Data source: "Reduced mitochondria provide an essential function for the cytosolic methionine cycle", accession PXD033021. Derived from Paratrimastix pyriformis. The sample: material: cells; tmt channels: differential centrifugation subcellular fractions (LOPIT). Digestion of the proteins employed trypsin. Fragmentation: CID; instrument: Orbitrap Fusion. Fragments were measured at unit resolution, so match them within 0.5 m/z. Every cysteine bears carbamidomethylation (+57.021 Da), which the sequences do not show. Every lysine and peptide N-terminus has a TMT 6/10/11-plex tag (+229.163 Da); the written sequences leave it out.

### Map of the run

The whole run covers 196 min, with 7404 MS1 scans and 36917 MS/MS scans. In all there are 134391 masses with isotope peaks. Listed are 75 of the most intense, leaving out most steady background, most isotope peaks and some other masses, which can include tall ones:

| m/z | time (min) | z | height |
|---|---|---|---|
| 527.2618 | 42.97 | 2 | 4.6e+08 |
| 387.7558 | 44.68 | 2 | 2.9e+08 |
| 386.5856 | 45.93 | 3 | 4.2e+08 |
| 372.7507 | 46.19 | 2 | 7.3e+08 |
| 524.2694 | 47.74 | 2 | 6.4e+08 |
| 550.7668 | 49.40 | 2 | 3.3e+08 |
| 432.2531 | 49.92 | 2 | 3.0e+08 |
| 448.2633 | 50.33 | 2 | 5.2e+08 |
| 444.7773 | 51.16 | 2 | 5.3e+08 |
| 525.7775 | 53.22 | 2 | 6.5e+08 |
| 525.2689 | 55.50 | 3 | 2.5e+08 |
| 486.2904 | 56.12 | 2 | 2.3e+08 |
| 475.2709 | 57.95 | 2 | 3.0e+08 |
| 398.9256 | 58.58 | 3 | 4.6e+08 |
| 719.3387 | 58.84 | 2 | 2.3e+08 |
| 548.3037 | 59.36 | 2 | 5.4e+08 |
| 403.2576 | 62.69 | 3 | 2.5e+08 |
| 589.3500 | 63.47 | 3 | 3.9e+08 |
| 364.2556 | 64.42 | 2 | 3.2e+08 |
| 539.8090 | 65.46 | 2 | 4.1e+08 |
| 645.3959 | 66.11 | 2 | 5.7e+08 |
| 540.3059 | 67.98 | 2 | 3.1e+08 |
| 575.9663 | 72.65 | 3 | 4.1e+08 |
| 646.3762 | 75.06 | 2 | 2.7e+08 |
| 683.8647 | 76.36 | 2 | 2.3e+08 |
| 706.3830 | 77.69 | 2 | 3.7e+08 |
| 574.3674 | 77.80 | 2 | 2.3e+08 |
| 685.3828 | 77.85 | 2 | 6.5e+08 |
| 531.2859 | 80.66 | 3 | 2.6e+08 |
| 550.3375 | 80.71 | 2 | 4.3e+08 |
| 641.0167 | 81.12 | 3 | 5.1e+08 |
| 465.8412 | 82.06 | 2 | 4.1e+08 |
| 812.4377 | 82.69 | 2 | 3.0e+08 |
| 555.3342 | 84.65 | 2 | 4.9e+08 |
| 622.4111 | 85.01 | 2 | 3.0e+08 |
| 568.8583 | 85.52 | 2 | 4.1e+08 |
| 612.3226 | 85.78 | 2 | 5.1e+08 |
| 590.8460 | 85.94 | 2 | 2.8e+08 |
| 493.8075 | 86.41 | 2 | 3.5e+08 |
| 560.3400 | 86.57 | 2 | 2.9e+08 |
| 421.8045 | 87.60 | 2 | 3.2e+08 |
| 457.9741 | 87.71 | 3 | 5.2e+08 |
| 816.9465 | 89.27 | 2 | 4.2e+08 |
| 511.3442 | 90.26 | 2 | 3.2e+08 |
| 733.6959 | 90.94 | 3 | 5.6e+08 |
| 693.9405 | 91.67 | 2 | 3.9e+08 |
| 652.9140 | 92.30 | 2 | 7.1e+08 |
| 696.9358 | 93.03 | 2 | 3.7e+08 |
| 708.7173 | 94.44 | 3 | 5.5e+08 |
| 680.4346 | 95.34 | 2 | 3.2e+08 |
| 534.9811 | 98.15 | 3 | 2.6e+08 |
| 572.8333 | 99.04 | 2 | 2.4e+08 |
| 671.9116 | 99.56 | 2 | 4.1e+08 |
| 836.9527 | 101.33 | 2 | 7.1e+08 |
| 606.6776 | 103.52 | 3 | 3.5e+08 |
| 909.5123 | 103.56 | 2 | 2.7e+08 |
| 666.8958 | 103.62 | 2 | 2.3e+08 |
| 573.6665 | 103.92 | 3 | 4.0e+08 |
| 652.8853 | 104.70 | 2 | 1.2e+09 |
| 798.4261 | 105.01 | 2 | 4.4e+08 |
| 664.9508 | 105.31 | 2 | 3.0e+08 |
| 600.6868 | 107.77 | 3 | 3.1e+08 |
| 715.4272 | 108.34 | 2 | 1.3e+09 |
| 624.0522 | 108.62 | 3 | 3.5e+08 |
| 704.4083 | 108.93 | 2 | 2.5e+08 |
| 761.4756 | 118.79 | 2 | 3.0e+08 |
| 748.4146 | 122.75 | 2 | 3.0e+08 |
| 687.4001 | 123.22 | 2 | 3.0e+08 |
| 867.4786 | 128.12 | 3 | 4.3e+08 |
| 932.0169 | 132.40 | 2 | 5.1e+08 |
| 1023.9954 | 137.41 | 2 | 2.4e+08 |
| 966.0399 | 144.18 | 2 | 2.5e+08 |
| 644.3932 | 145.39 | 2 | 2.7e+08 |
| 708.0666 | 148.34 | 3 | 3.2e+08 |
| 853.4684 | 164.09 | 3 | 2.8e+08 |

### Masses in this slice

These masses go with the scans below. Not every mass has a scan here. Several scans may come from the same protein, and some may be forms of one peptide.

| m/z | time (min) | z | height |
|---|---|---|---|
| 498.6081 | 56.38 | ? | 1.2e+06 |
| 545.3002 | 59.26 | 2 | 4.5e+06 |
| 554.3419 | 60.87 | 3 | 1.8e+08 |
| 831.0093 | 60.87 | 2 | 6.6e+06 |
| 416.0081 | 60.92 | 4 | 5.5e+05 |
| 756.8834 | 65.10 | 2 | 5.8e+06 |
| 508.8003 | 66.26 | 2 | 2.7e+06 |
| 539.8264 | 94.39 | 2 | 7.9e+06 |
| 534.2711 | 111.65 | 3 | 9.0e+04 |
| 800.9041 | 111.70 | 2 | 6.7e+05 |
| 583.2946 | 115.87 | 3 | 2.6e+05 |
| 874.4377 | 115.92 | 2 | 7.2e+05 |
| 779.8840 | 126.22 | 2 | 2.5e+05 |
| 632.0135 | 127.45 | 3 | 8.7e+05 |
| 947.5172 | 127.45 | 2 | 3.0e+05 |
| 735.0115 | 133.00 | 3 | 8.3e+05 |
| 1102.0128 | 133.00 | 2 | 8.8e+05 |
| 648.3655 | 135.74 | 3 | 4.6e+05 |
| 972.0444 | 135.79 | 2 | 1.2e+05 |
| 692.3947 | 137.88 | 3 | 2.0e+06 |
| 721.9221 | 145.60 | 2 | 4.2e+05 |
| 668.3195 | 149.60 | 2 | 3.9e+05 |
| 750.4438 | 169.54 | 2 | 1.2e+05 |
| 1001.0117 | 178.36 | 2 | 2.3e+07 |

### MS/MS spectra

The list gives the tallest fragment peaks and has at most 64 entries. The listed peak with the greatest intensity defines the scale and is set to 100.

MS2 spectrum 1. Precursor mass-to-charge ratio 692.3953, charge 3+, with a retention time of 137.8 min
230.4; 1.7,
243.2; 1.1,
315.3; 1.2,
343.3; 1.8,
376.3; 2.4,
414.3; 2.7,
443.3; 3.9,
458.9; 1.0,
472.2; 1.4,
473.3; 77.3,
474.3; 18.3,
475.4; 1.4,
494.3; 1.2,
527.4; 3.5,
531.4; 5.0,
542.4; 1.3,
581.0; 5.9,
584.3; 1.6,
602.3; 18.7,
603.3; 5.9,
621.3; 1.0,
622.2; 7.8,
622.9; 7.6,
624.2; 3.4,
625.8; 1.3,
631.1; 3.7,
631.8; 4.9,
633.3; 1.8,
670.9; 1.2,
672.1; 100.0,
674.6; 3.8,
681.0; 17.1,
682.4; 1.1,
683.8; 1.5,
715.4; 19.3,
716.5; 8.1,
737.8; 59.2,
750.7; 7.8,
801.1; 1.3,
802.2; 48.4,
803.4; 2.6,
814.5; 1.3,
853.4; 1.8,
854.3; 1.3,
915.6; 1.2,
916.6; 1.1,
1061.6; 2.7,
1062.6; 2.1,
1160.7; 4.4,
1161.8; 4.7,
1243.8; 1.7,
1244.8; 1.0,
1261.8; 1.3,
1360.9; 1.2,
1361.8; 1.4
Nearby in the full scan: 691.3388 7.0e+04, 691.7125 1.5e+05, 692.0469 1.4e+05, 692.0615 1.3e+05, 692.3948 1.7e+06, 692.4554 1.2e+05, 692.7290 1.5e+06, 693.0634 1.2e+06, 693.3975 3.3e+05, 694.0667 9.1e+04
Peptide candidates: unidentified

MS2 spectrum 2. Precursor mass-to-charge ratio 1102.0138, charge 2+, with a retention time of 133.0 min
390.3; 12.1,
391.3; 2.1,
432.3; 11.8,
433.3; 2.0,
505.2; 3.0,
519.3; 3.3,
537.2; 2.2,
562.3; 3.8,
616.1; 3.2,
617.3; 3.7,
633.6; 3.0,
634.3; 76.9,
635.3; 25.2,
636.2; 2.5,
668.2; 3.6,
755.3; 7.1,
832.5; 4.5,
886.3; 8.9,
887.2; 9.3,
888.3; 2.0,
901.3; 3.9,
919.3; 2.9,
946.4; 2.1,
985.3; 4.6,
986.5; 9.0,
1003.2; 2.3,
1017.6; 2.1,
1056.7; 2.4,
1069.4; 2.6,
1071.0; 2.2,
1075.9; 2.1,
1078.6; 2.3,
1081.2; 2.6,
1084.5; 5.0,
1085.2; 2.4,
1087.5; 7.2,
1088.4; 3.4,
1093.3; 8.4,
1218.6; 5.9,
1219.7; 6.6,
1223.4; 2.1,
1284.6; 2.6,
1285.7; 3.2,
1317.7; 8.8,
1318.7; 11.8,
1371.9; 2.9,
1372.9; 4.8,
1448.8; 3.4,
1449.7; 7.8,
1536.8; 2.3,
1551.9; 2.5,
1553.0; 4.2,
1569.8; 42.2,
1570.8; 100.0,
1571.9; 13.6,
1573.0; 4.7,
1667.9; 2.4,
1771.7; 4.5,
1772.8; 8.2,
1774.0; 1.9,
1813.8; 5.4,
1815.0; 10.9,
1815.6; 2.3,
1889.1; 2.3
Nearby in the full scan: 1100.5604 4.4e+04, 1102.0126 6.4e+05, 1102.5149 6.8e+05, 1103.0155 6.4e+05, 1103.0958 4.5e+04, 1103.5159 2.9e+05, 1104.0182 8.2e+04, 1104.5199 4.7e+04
Peptide candidates:
* SDSDPTSWLVMSYDQSR (99%)
Peak identities: [(390.3, "y3"), (505.2, "y4"), (668.2, "y5"), (755.3, "y6"), (886.3, "y7"), (985.3, "y8"), (1284.6, "y10"), (1569.8, "y13"), (1771.7, "y15"), (432.3, "b2"), (519.3, "b3"), (634.3, "b4"), (832.5, "b6"), (919.3, "b7"), (1218.6, "b9"), (1317.7, "b10"), (1448.8, "b11"), (1813.8, "b14"), (617.3, "b4-NH3"), (901.3, "b7-H2O"), (1087.5, "b8-H2O"), (1093.3, "precursor-H2O(2+)"), (391.3, "y3+i"), (433.3, "b2+i"), (635.3, "b4+i"), (1088.4, "b8-H2O+i")]

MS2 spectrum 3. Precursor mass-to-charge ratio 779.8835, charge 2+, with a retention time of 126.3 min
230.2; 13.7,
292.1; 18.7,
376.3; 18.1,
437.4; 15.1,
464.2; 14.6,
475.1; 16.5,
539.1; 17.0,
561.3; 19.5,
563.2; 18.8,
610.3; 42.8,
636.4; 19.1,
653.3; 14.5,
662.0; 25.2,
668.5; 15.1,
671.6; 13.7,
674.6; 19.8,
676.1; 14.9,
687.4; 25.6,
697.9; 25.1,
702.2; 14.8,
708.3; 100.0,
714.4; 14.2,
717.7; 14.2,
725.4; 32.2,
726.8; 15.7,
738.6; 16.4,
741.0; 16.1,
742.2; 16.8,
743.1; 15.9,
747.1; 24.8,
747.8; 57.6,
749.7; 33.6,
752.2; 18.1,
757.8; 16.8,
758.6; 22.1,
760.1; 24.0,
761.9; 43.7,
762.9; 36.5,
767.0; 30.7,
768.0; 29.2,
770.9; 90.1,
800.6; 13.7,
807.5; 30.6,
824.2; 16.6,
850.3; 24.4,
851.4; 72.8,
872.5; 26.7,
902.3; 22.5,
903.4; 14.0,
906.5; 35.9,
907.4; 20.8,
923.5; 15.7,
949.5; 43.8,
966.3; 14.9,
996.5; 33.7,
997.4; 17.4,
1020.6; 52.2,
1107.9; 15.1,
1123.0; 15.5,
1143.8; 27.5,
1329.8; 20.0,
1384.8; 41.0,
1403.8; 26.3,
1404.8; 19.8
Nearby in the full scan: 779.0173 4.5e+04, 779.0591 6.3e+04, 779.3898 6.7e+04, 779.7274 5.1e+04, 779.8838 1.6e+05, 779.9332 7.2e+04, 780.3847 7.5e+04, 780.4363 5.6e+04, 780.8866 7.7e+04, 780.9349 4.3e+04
Peptide candidates:
* SFEDVVSEFDR (99%)
Peak identities: [(437.4, "y3"), (653.3, "y5"), (752.2, "y6"), (851.4, "y7"), (966.3, "y8"), (464.2, "b2"), (708.3, "b4"), (807.5, "b5"), (906.5, "b6"), (1384.8, "b10"), (770.9, "precursor-H2O(2+)"), (907.4, "b6+i")]

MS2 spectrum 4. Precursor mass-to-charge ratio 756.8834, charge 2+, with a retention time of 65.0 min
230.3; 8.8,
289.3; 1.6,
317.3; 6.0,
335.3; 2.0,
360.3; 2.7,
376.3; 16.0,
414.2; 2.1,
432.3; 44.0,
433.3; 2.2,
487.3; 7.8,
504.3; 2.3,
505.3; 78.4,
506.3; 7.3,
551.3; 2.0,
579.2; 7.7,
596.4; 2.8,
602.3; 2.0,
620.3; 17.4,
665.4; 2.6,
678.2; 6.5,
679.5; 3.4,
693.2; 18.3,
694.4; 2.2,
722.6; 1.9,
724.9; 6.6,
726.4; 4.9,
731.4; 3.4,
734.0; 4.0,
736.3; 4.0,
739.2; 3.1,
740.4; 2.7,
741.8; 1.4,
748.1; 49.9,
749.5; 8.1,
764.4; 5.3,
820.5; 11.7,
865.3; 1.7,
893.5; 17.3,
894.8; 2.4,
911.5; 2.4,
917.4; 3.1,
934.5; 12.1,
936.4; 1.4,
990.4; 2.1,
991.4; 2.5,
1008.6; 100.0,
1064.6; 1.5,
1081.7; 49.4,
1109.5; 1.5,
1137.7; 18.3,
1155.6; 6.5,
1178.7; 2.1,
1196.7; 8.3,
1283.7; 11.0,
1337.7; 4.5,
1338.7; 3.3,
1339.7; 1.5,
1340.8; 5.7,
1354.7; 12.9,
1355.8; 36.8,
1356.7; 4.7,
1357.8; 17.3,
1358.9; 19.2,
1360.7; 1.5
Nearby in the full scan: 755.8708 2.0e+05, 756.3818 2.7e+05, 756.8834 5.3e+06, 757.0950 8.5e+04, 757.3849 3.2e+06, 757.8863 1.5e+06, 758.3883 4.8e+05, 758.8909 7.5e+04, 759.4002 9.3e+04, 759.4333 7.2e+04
Peptide candidates: no confident match

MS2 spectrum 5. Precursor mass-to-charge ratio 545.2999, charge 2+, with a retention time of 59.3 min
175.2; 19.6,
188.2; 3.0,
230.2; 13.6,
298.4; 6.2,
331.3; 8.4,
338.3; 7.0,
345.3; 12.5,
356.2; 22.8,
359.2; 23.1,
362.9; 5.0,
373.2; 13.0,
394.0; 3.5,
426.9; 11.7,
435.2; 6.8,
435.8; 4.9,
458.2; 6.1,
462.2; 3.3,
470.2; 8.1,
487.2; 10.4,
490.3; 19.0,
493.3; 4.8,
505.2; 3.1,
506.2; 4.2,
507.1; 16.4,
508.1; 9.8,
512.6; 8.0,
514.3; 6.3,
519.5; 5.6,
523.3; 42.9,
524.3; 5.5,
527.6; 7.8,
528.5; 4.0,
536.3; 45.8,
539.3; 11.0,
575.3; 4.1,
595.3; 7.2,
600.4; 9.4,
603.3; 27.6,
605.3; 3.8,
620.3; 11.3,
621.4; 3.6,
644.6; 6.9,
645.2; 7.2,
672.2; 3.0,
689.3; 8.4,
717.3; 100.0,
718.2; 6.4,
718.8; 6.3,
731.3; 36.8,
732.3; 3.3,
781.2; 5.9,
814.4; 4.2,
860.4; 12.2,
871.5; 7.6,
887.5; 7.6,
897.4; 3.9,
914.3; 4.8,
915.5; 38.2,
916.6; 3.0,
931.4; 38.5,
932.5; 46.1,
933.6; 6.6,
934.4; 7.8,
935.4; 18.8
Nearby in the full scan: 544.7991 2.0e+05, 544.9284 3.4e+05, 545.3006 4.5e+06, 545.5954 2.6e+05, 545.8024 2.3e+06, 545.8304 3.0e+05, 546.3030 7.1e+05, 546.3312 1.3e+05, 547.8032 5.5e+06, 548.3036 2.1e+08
Peptide candidates:
* EMLNPTR (99%)
Peak identities: [(175.2, "y1"), (373.2, "y3"), (487.2, "y4"), (600.4, "y5"), (731.3, "y6"), (359.2, "b1"), (490.3, "b2"), (603.3, "b3"), (717.3, "b4"), (814.4, "b5"), (915.5, "b6"), (356.2, "y3-NH3"), (470.2, "y4-NH3"), (897.4, "b6-H2O"), (331.3, "a1"), (462.2, "a2"), (575.3, "a3"), (689.3, "a4"), (536.3, "precursor-H2O(2+)"), (718.2, "b4+i"), (732.3, "y6+i"), (916.6, "b6+i")]

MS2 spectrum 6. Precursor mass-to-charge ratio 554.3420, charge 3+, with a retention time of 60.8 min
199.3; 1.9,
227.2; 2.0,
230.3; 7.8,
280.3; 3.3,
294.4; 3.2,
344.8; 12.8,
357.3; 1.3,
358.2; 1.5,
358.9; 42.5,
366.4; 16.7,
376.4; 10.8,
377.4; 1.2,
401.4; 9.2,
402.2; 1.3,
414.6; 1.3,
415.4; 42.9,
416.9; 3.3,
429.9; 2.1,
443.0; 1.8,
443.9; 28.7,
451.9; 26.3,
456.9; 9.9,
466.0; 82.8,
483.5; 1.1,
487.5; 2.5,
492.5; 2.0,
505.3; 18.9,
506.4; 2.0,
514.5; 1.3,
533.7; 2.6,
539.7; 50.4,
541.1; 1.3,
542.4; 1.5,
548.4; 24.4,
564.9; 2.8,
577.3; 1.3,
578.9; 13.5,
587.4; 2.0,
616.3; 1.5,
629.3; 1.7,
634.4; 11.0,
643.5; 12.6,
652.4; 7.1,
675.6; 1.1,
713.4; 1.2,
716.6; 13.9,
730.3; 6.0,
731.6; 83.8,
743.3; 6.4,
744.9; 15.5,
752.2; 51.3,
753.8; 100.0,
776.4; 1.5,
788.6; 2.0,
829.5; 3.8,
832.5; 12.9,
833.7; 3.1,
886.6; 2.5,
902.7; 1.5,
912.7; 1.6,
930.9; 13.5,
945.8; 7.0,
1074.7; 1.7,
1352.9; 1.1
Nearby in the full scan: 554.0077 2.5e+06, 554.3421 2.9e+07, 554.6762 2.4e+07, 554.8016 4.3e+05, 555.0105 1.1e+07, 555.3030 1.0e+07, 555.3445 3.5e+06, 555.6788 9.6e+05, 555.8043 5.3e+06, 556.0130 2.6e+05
Peptide candidates:
* KELTPEEK (99%)
Peak identities: [(376.4, "y1"), (505.3, "y2"), (634.4, "y3"), (731.6, "y4"), (366.4, "y4(2+)"), (832.5, "y5"), (416.9, "y5(2+)"), (945.8, "y6"), (1074.7, "y7"), (294.4, "b1(2+)"), (716.6, "b2"), (358.9, "b2(2+)"), (829.5, "b3"), (415.4, "b3(2+)"), (930.9, "b4"), (466.0, "b4(2+)"), (578.9, "b6(2+)"), (643.5, "b7(2+)"), (487.5, "y2-H2O"), (456.9, "b4-H2O(2+)"), (548.4, "precursor-H2O(3+)"), (377.4, "y1+i"), (506.4, "y2+i")]

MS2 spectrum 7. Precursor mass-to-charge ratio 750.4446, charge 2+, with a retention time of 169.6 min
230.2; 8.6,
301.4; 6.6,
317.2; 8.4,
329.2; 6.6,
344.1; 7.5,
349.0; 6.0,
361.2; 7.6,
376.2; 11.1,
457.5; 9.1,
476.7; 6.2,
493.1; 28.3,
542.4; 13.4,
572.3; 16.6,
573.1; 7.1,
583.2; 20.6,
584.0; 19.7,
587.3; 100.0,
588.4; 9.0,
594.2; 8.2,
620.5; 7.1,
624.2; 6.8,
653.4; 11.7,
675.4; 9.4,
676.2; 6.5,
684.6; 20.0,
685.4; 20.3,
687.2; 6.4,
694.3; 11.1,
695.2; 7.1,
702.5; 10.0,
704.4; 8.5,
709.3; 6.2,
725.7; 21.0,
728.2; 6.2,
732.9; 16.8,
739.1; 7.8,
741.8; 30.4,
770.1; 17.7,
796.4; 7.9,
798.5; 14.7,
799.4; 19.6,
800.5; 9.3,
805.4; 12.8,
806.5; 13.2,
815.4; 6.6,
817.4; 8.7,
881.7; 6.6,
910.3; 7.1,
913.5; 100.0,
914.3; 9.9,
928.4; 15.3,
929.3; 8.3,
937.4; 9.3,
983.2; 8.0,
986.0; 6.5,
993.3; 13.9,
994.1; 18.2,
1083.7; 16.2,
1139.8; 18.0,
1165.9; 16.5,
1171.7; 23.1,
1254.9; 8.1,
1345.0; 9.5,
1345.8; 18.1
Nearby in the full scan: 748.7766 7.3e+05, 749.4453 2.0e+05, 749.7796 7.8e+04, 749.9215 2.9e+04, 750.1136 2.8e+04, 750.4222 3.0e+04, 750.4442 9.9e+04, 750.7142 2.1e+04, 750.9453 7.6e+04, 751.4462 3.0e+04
Peptide candidates:
* VNELLDLLWR (99%)
Peak identities: [(361.2, "y2"), (587.3, "y4"), (702.5, "y5"), (815.4, "y6"), (928.4, "y7"), (1171.7, "y9"), (329.2, "b1"), (572.3, "b3"), (685.4, "b4"), (798.5, "b5"), (913.5, "b6"), (1139.8, "b8"), (344.1, "y2-NH3"), (301.4, "a1"), (741.8, "precursor-H2O(2+)"), (573.1, "b3+i"), (588.4, "y4+i"), (914.3, "b6+i"), (929.3, "y7+i")]

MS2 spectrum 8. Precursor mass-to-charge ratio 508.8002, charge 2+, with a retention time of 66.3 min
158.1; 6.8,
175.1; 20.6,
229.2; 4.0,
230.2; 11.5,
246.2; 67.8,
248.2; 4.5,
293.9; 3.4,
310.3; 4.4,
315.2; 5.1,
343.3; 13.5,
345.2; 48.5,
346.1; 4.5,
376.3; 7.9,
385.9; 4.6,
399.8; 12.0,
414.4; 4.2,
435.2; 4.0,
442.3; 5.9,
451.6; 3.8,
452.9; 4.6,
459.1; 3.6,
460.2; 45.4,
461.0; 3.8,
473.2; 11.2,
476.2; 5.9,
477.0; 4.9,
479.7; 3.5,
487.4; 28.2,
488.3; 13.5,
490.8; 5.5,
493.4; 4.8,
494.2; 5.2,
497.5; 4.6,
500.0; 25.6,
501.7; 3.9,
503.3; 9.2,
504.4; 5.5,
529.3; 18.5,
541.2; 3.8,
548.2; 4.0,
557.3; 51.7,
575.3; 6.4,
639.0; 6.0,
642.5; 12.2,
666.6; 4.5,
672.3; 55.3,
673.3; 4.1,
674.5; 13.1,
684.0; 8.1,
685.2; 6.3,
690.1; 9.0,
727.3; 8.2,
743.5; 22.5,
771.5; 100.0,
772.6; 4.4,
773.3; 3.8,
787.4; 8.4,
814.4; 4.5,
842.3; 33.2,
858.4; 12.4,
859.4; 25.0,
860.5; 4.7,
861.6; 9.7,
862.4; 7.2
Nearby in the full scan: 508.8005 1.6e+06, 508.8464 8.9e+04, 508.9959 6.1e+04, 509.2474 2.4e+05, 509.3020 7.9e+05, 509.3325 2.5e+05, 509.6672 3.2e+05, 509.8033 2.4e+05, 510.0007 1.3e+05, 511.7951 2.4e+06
Peptide candidates:
* LVDDAVR (99%)
Peak identities: [(175.1, "y1"), (345.2, "y3"), (460.2, "y4"), (575.3, "y5"), (674.5, "y6"), (343.3, "b1"), (557.3, "b3"), (672.3, "b4"), (743.5, "b5"), (158.1, "y1-NH3"), (315.2, "a1"), (414.4, "a2"), (529.3, "a3"), (500.0, "precursor-H2O(2+)"), (461.0, "y4+i"), (673.3, "b4+i")]

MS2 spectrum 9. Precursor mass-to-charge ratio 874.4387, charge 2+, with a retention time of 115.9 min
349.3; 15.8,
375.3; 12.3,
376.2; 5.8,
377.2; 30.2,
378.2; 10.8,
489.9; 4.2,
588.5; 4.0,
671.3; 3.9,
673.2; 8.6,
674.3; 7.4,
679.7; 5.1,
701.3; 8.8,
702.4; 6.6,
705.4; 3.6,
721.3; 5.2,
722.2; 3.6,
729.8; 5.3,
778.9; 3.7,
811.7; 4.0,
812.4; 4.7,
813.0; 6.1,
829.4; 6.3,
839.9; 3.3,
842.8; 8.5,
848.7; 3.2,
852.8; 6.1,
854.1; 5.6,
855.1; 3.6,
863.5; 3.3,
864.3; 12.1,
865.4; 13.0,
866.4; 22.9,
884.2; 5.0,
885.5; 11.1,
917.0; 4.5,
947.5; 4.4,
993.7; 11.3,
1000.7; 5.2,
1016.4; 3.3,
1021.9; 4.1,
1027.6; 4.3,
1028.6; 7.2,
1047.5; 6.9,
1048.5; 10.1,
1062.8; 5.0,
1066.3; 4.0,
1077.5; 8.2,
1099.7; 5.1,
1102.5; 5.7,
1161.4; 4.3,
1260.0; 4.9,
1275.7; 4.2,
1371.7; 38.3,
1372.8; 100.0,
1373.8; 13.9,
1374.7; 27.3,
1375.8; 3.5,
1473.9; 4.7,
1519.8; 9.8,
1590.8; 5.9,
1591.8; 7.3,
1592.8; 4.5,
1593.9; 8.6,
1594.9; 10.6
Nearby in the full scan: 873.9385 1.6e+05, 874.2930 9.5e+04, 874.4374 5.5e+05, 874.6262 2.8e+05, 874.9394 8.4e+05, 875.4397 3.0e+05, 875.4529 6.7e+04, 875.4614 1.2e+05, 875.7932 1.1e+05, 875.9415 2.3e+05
Peptide candidates:
* FPNLYYACDVTR (99%)
Peak identities: [(375.3, "y3"), (721.3, "y6"), (1047.5, "y8"), (1371.7, "y11"), (377.2, "b1"), (588.5, "b3"), (701.3, "b4"), (864.3, "b5"), (1027.6, "b6"), (349.3, "a1"), (673.2, "a4"), (865.4, "precursor-H2O(2+)"), (378.2, "b1+i")]

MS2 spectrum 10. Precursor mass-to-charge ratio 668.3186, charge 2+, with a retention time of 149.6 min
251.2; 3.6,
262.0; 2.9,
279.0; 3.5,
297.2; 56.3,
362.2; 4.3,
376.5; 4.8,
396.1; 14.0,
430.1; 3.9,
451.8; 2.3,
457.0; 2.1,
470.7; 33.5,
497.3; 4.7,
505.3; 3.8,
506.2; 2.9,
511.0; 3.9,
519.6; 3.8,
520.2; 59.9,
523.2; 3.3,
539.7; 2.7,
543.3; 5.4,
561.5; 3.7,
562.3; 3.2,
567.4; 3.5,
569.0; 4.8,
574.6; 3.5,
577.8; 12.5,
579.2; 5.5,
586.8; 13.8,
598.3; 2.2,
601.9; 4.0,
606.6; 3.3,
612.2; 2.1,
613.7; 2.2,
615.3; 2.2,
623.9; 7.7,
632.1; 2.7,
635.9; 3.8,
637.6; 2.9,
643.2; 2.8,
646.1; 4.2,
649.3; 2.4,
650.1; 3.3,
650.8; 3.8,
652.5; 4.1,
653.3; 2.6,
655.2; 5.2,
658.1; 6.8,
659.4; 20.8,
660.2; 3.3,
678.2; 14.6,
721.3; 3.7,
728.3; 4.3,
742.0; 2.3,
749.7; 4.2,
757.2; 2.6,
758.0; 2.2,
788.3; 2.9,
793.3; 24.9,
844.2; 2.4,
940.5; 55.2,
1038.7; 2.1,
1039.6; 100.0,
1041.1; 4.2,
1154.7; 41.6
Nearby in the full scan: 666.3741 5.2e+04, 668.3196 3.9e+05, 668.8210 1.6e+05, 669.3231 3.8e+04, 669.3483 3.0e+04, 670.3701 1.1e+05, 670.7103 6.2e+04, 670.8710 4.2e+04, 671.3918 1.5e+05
Peptide candidates:
* SFDVDFVDY (99%)
Peak identities: [(297.2, "y2"), (396.1, "y3"), (543.3, "y4"), (658.1, "y5"), (757.2, "y6"), (579.2, "b3"), (678.2, "b4"), (793.3, "b5"), (940.5, "b6"), (1039.6, "b7"), (1154.7, "b8"), (279.0, "y2-H2O"), (659.4, "precursor-H2O(2+)")]

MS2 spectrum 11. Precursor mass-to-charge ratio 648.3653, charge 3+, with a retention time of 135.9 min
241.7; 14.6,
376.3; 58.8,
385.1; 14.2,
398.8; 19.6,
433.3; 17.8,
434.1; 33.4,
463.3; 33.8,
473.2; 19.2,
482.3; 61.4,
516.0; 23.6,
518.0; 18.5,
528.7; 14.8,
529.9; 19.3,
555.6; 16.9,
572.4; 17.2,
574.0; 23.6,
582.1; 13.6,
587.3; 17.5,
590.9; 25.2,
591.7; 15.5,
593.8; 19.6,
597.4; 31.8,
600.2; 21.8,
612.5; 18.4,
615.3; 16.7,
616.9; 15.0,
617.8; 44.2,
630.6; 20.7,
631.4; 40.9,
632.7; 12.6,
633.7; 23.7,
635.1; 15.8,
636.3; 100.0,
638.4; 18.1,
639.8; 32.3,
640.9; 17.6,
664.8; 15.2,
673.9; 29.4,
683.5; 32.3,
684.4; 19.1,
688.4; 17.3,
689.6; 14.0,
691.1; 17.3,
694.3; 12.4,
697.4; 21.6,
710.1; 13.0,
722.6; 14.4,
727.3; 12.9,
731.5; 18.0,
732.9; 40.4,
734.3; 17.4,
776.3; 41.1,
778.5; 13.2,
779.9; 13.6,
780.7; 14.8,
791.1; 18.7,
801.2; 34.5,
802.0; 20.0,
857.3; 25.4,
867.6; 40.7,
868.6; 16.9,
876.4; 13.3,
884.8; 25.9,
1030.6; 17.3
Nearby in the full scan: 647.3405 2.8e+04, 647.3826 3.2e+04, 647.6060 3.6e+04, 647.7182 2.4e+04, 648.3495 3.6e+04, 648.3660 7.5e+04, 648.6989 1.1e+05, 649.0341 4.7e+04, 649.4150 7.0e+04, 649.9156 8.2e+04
Peptide candidates:
* VLLQLAYDNSDPPLR (99%)
Peak identities: [(385.1, "y3"), (482.3, "y4"), (597.4, "y5"), (555.6, "b3"), (683.5, "b4"), (867.6, "b6"), (1030.6, "b7"), (516.0, "b7(2+)"), (673.9, "b10(2+)"), (731.5, "b11(2+)"), (779.9, "b12(2+)"), (778.5, "b5-H2O"), (722.6, "b11-H2O(2+)"), (868.6, "b6+i")]

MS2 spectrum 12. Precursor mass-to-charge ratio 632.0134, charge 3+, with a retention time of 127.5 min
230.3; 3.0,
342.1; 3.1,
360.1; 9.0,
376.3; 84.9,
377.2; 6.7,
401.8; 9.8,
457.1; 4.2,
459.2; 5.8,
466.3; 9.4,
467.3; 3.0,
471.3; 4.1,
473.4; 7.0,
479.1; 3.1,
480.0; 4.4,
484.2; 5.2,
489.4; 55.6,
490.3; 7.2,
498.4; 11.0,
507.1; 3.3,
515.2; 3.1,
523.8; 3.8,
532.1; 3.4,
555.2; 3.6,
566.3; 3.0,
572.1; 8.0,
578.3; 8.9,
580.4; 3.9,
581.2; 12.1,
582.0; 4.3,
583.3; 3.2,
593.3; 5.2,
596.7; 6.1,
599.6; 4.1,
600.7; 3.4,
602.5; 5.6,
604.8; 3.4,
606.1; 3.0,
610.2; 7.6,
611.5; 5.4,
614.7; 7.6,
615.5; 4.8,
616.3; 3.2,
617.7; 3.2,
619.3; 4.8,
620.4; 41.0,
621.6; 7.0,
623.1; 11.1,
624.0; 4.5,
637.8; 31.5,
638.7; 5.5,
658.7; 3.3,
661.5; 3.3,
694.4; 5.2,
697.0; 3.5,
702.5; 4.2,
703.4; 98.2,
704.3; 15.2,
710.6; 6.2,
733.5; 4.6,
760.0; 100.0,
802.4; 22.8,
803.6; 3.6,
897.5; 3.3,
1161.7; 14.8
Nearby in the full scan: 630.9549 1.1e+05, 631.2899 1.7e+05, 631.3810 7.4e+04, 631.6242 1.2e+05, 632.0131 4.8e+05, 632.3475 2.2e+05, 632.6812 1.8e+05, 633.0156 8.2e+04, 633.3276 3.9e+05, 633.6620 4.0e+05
Peptide candidates:
* SASDLVEDDLMLK (99%)
Peak identities: [(376.3, "y1"), (489.4, "y2"), (620.4, "y3"), (733.5, "y4"), (710.6, "y10(2+)"), (802.4, "b6"), (401.8, "b6(2+)"), (466.3, "b7(2+)"), (523.8, "b8(2+)"), (1161.7, "b9"), (581.2, "b9(2+)"), (637.8, "b10(2+)"), (760.0, "b12(2+)"), (703.4, "b5 or b11(2+)"), (377.2, "y1+i"), (490.3, "y2+i"), (803.6, "b6+i")]

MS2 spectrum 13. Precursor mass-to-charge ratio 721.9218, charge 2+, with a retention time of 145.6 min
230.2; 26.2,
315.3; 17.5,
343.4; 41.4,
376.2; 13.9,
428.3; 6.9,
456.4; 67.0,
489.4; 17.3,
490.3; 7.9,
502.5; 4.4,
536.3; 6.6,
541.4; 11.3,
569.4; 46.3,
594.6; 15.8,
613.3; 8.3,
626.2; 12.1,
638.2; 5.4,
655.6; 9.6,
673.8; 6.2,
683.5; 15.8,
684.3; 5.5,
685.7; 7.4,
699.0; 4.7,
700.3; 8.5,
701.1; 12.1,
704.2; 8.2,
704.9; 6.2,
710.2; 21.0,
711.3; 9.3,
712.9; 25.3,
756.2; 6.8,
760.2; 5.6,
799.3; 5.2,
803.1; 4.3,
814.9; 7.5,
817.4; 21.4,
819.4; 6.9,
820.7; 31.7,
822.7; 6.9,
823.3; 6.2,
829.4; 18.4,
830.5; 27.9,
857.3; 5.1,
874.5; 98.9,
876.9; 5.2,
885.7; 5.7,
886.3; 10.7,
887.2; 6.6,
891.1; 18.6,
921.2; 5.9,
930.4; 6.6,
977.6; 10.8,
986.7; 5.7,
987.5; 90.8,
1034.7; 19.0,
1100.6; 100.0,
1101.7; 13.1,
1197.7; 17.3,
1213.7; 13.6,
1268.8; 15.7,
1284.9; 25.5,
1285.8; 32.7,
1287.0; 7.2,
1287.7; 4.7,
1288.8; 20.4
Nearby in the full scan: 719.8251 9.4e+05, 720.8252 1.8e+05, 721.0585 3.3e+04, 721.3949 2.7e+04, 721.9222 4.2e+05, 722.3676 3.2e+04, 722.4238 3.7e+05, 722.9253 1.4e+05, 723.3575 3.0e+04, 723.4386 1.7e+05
Peptide candidates:
* LLIGGFFGYAR (99%)
Peak identities: [(613.3, "y5"), (817.4, "y7"), (874.5, "y8"), (987.5, "y9"), (1100.6, "y10"), (343.4, "b1"), (456.4, "b2"), (569.4, "b3"), (683.5, "b5"), (830.5, "b6"), (977.6, "b7"), (1034.7, "b8"), (1197.7, "b9"), (1268.8, "b10"), (857.3, "y8-NH3"), (315.3, "a1"), (428.3, "a2"), (541.4, "a3"), (712.9, "precursor-H2O(2+)"), (1101.7, "y10+i")]

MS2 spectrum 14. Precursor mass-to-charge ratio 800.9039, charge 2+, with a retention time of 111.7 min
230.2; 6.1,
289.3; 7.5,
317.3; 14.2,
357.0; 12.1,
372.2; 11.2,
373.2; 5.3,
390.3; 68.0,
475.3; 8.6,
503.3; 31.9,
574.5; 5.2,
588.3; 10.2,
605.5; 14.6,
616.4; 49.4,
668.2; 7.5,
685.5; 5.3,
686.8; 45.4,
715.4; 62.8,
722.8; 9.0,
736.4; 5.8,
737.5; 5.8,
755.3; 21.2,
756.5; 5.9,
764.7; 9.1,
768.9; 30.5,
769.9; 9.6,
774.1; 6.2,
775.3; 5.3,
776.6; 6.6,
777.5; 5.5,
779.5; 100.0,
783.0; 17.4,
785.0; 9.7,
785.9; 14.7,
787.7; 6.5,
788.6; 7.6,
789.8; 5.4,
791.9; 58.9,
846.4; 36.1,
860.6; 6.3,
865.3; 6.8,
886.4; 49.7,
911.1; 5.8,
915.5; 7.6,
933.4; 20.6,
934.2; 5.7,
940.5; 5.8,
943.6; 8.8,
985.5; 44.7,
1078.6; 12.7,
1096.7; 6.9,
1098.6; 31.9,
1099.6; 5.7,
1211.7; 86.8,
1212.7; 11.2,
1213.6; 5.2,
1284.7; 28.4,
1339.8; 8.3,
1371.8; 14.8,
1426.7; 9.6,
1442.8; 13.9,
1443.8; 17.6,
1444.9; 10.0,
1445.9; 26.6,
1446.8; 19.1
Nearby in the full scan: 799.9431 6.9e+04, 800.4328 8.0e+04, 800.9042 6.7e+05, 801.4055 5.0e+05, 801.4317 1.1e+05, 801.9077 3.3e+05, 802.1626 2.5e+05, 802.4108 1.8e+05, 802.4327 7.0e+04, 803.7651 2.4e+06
Compared with scan 2, the neutral mass is about 602.22 Da lighter. The peaks in common include that scan's y3, y6, y7, y8 and y10. Moved by the same mass: scan 2's b7 to 317.3 (b1 here), b9 to 616.4 (b3 here), b10 to 715.4 (b4 here), b11 to 846.4 (b5 here), b14 to 1211.7 (b8 here).
Peptide candidates:
* SWLVMSYDQSR (99%)
Peak identities: [(390.3, "y3"), (755.3, "y6"), (886.4, "y7"), (985.5, "y8"), (1098.6, "y9"), (1284.7, "y10"), (317.3, "b1"), (503.3, "b2"), (616.4, "b3"), (715.4, "b4"), (846.4, "b5"), (933.4, "b6"), (1096.7, "b7"), (1211.7, "b8"), (1339.8, "b9"), (1426.7, "b10"), (372.2, "y3-H2O"), (915.5, "b6-H2O"), (1078.6, "b7-H2O"), (289.3, "a1"), (475.3, "a2"), (588.3, "a3"), (791.9, "precursor-H2O(2+)"), (756.5, "y6+i"), (1099.6, "y9+i"), (1212.7, "b8+i")]

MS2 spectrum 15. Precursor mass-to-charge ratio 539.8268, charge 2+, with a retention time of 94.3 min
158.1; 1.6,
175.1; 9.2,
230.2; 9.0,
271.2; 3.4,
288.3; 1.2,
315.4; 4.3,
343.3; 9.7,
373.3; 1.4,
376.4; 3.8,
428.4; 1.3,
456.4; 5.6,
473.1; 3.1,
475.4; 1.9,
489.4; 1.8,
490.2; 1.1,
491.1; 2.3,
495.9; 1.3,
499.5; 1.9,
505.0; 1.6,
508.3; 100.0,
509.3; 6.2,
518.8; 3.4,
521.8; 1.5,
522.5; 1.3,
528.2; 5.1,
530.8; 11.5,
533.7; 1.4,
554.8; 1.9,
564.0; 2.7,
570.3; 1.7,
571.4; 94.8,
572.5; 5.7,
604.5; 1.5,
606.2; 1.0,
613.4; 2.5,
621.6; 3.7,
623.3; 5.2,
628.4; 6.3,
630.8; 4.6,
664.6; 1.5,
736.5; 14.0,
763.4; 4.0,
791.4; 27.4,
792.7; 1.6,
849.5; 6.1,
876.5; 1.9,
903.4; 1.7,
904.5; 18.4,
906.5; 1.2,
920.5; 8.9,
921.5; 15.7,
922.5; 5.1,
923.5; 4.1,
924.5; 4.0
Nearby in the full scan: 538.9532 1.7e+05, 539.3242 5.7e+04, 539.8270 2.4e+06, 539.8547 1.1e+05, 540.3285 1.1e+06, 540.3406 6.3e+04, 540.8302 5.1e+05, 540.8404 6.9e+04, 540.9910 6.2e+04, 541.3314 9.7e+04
Peptide candidates:
* LIDGYIR (99%)
Peak identities: [(175.1, "y1"), (508.3, "y4"), (623.3, "y5"), (736.5, "y6"), (343.3, "b1"), (456.4, "b2"), (571.4, "b3"), (628.4, "b4"), (791.4, "b5"), (904.5, "b6"), (271.2, "y2-NH3"), (315.4, "a1"), (763.4, "a5"), (530.8, "precursor-H2O(2+)"), (509.3, "y4+i"), (572.5, "b3+i")]

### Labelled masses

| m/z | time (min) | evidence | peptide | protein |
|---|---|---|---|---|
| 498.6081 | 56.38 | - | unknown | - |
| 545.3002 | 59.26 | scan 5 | EMLNPTR | Lamin-B receptor (A0ABQ8UCN0) |
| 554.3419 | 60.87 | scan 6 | KELTPEEK | Uncharacterized protein (A0ABQ8UFF5) |
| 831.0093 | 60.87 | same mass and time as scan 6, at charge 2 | KELTPEEK | Uncharacterized protein (A0ABQ8UFF5) |
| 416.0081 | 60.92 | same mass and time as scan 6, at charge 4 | KELTPEEK | Uncharacterized protein (A0ABQ8UFF5) |
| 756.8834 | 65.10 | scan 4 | unknown | - |
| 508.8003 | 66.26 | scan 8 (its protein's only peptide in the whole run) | LVDDAVR | Uncharacterized protein (A0ABQ8UD93) (rests on one peptide) |
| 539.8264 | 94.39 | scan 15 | LIDGYIR | Actin binding protein (A0ABQ8U8B9) |
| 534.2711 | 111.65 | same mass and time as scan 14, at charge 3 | SWLVMSYDQSR | Actin binding protein (A0ABQ8U8B9) |
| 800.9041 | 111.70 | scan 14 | SWLVMSYDQSR | Actin binding protein (A0ABQ8U8B9) |
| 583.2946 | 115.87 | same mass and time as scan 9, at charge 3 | FPNLYYACDVTR | Uncharacterized protein (A0ABQ8UFF5) |
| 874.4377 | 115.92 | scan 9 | FPNLYYACDVTR | Uncharacterized protein (A0ABQ8UFF5) |
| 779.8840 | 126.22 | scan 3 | SFEDVVSEFDR | DNA ligase (A0ABQ8UDT4) |
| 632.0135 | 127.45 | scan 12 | SASDLVEDDLMLK | Actin binding protein (A0ABQ8U8B9) |
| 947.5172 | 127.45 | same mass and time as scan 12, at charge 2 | SASDLVEDDLMLK | Actin binding protein (A0ABQ8U8B9) |
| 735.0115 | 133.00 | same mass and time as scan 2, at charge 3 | SDSDPTSWLVMSYDQSR | Actin binding protein (A0ABQ8U8B9) |
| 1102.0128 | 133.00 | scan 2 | SDSDPTSWLVMSYDQSR | Actin binding protein (A0ABQ8U8B9) |
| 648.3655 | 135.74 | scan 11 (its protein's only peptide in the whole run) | VLLQLAYDNSDPPLR | TmcB/TmcC TPR repeats domain-containing protein (A0ABQ8UCG6) (rests on one peptide) |
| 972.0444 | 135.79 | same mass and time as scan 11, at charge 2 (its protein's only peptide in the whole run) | VLLQLAYDNSDPPLR | TmcB/TmcC TPR repeats domain-containing protein (A0ABQ8UCG6) (rests on one peptide) |
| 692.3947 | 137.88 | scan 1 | unknown | - |
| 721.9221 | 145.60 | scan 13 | LLIGGFFGYAR | Lamin-B receptor (A0ABQ8UCN0) |
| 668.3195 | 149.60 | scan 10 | SFDVDFVDY | Uncharacterized protein (A0ABQ8UFF5) |
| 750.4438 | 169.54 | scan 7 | VNELLDLLWR | DNA ligase (A0ABQ8UDT4) |
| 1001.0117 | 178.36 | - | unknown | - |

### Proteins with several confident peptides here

- Scans 2, 12, 14 and 15: 4 peptides of Actin binding protein (PAPYR_10646, A0ABQ8U8B9). These scans cover residues 25-41, 126-138 and 154-160 of its 266 residues.
- Scans 3 and 7: 2 peptides of DNA ligase (PAPYR_7037, A0ABQ8UDT4). These scans cover residues 138-147 and 395-405 of its 998 residues.
- Scans 5 and 13: 2 peptides of Lamin-B receptor (PAPYR_8642, A0ABQ8UCN0). These scans cover residues 47-53 and 344-354 of its 425 residues.
- Scans 6, 9 and 10: 3 peptides of Uncharacterized protein (PAPYR_6373, A0ABQ8UFF5). These scans cover residues 162-173, 180-188 and 255-262 of its 273 residues.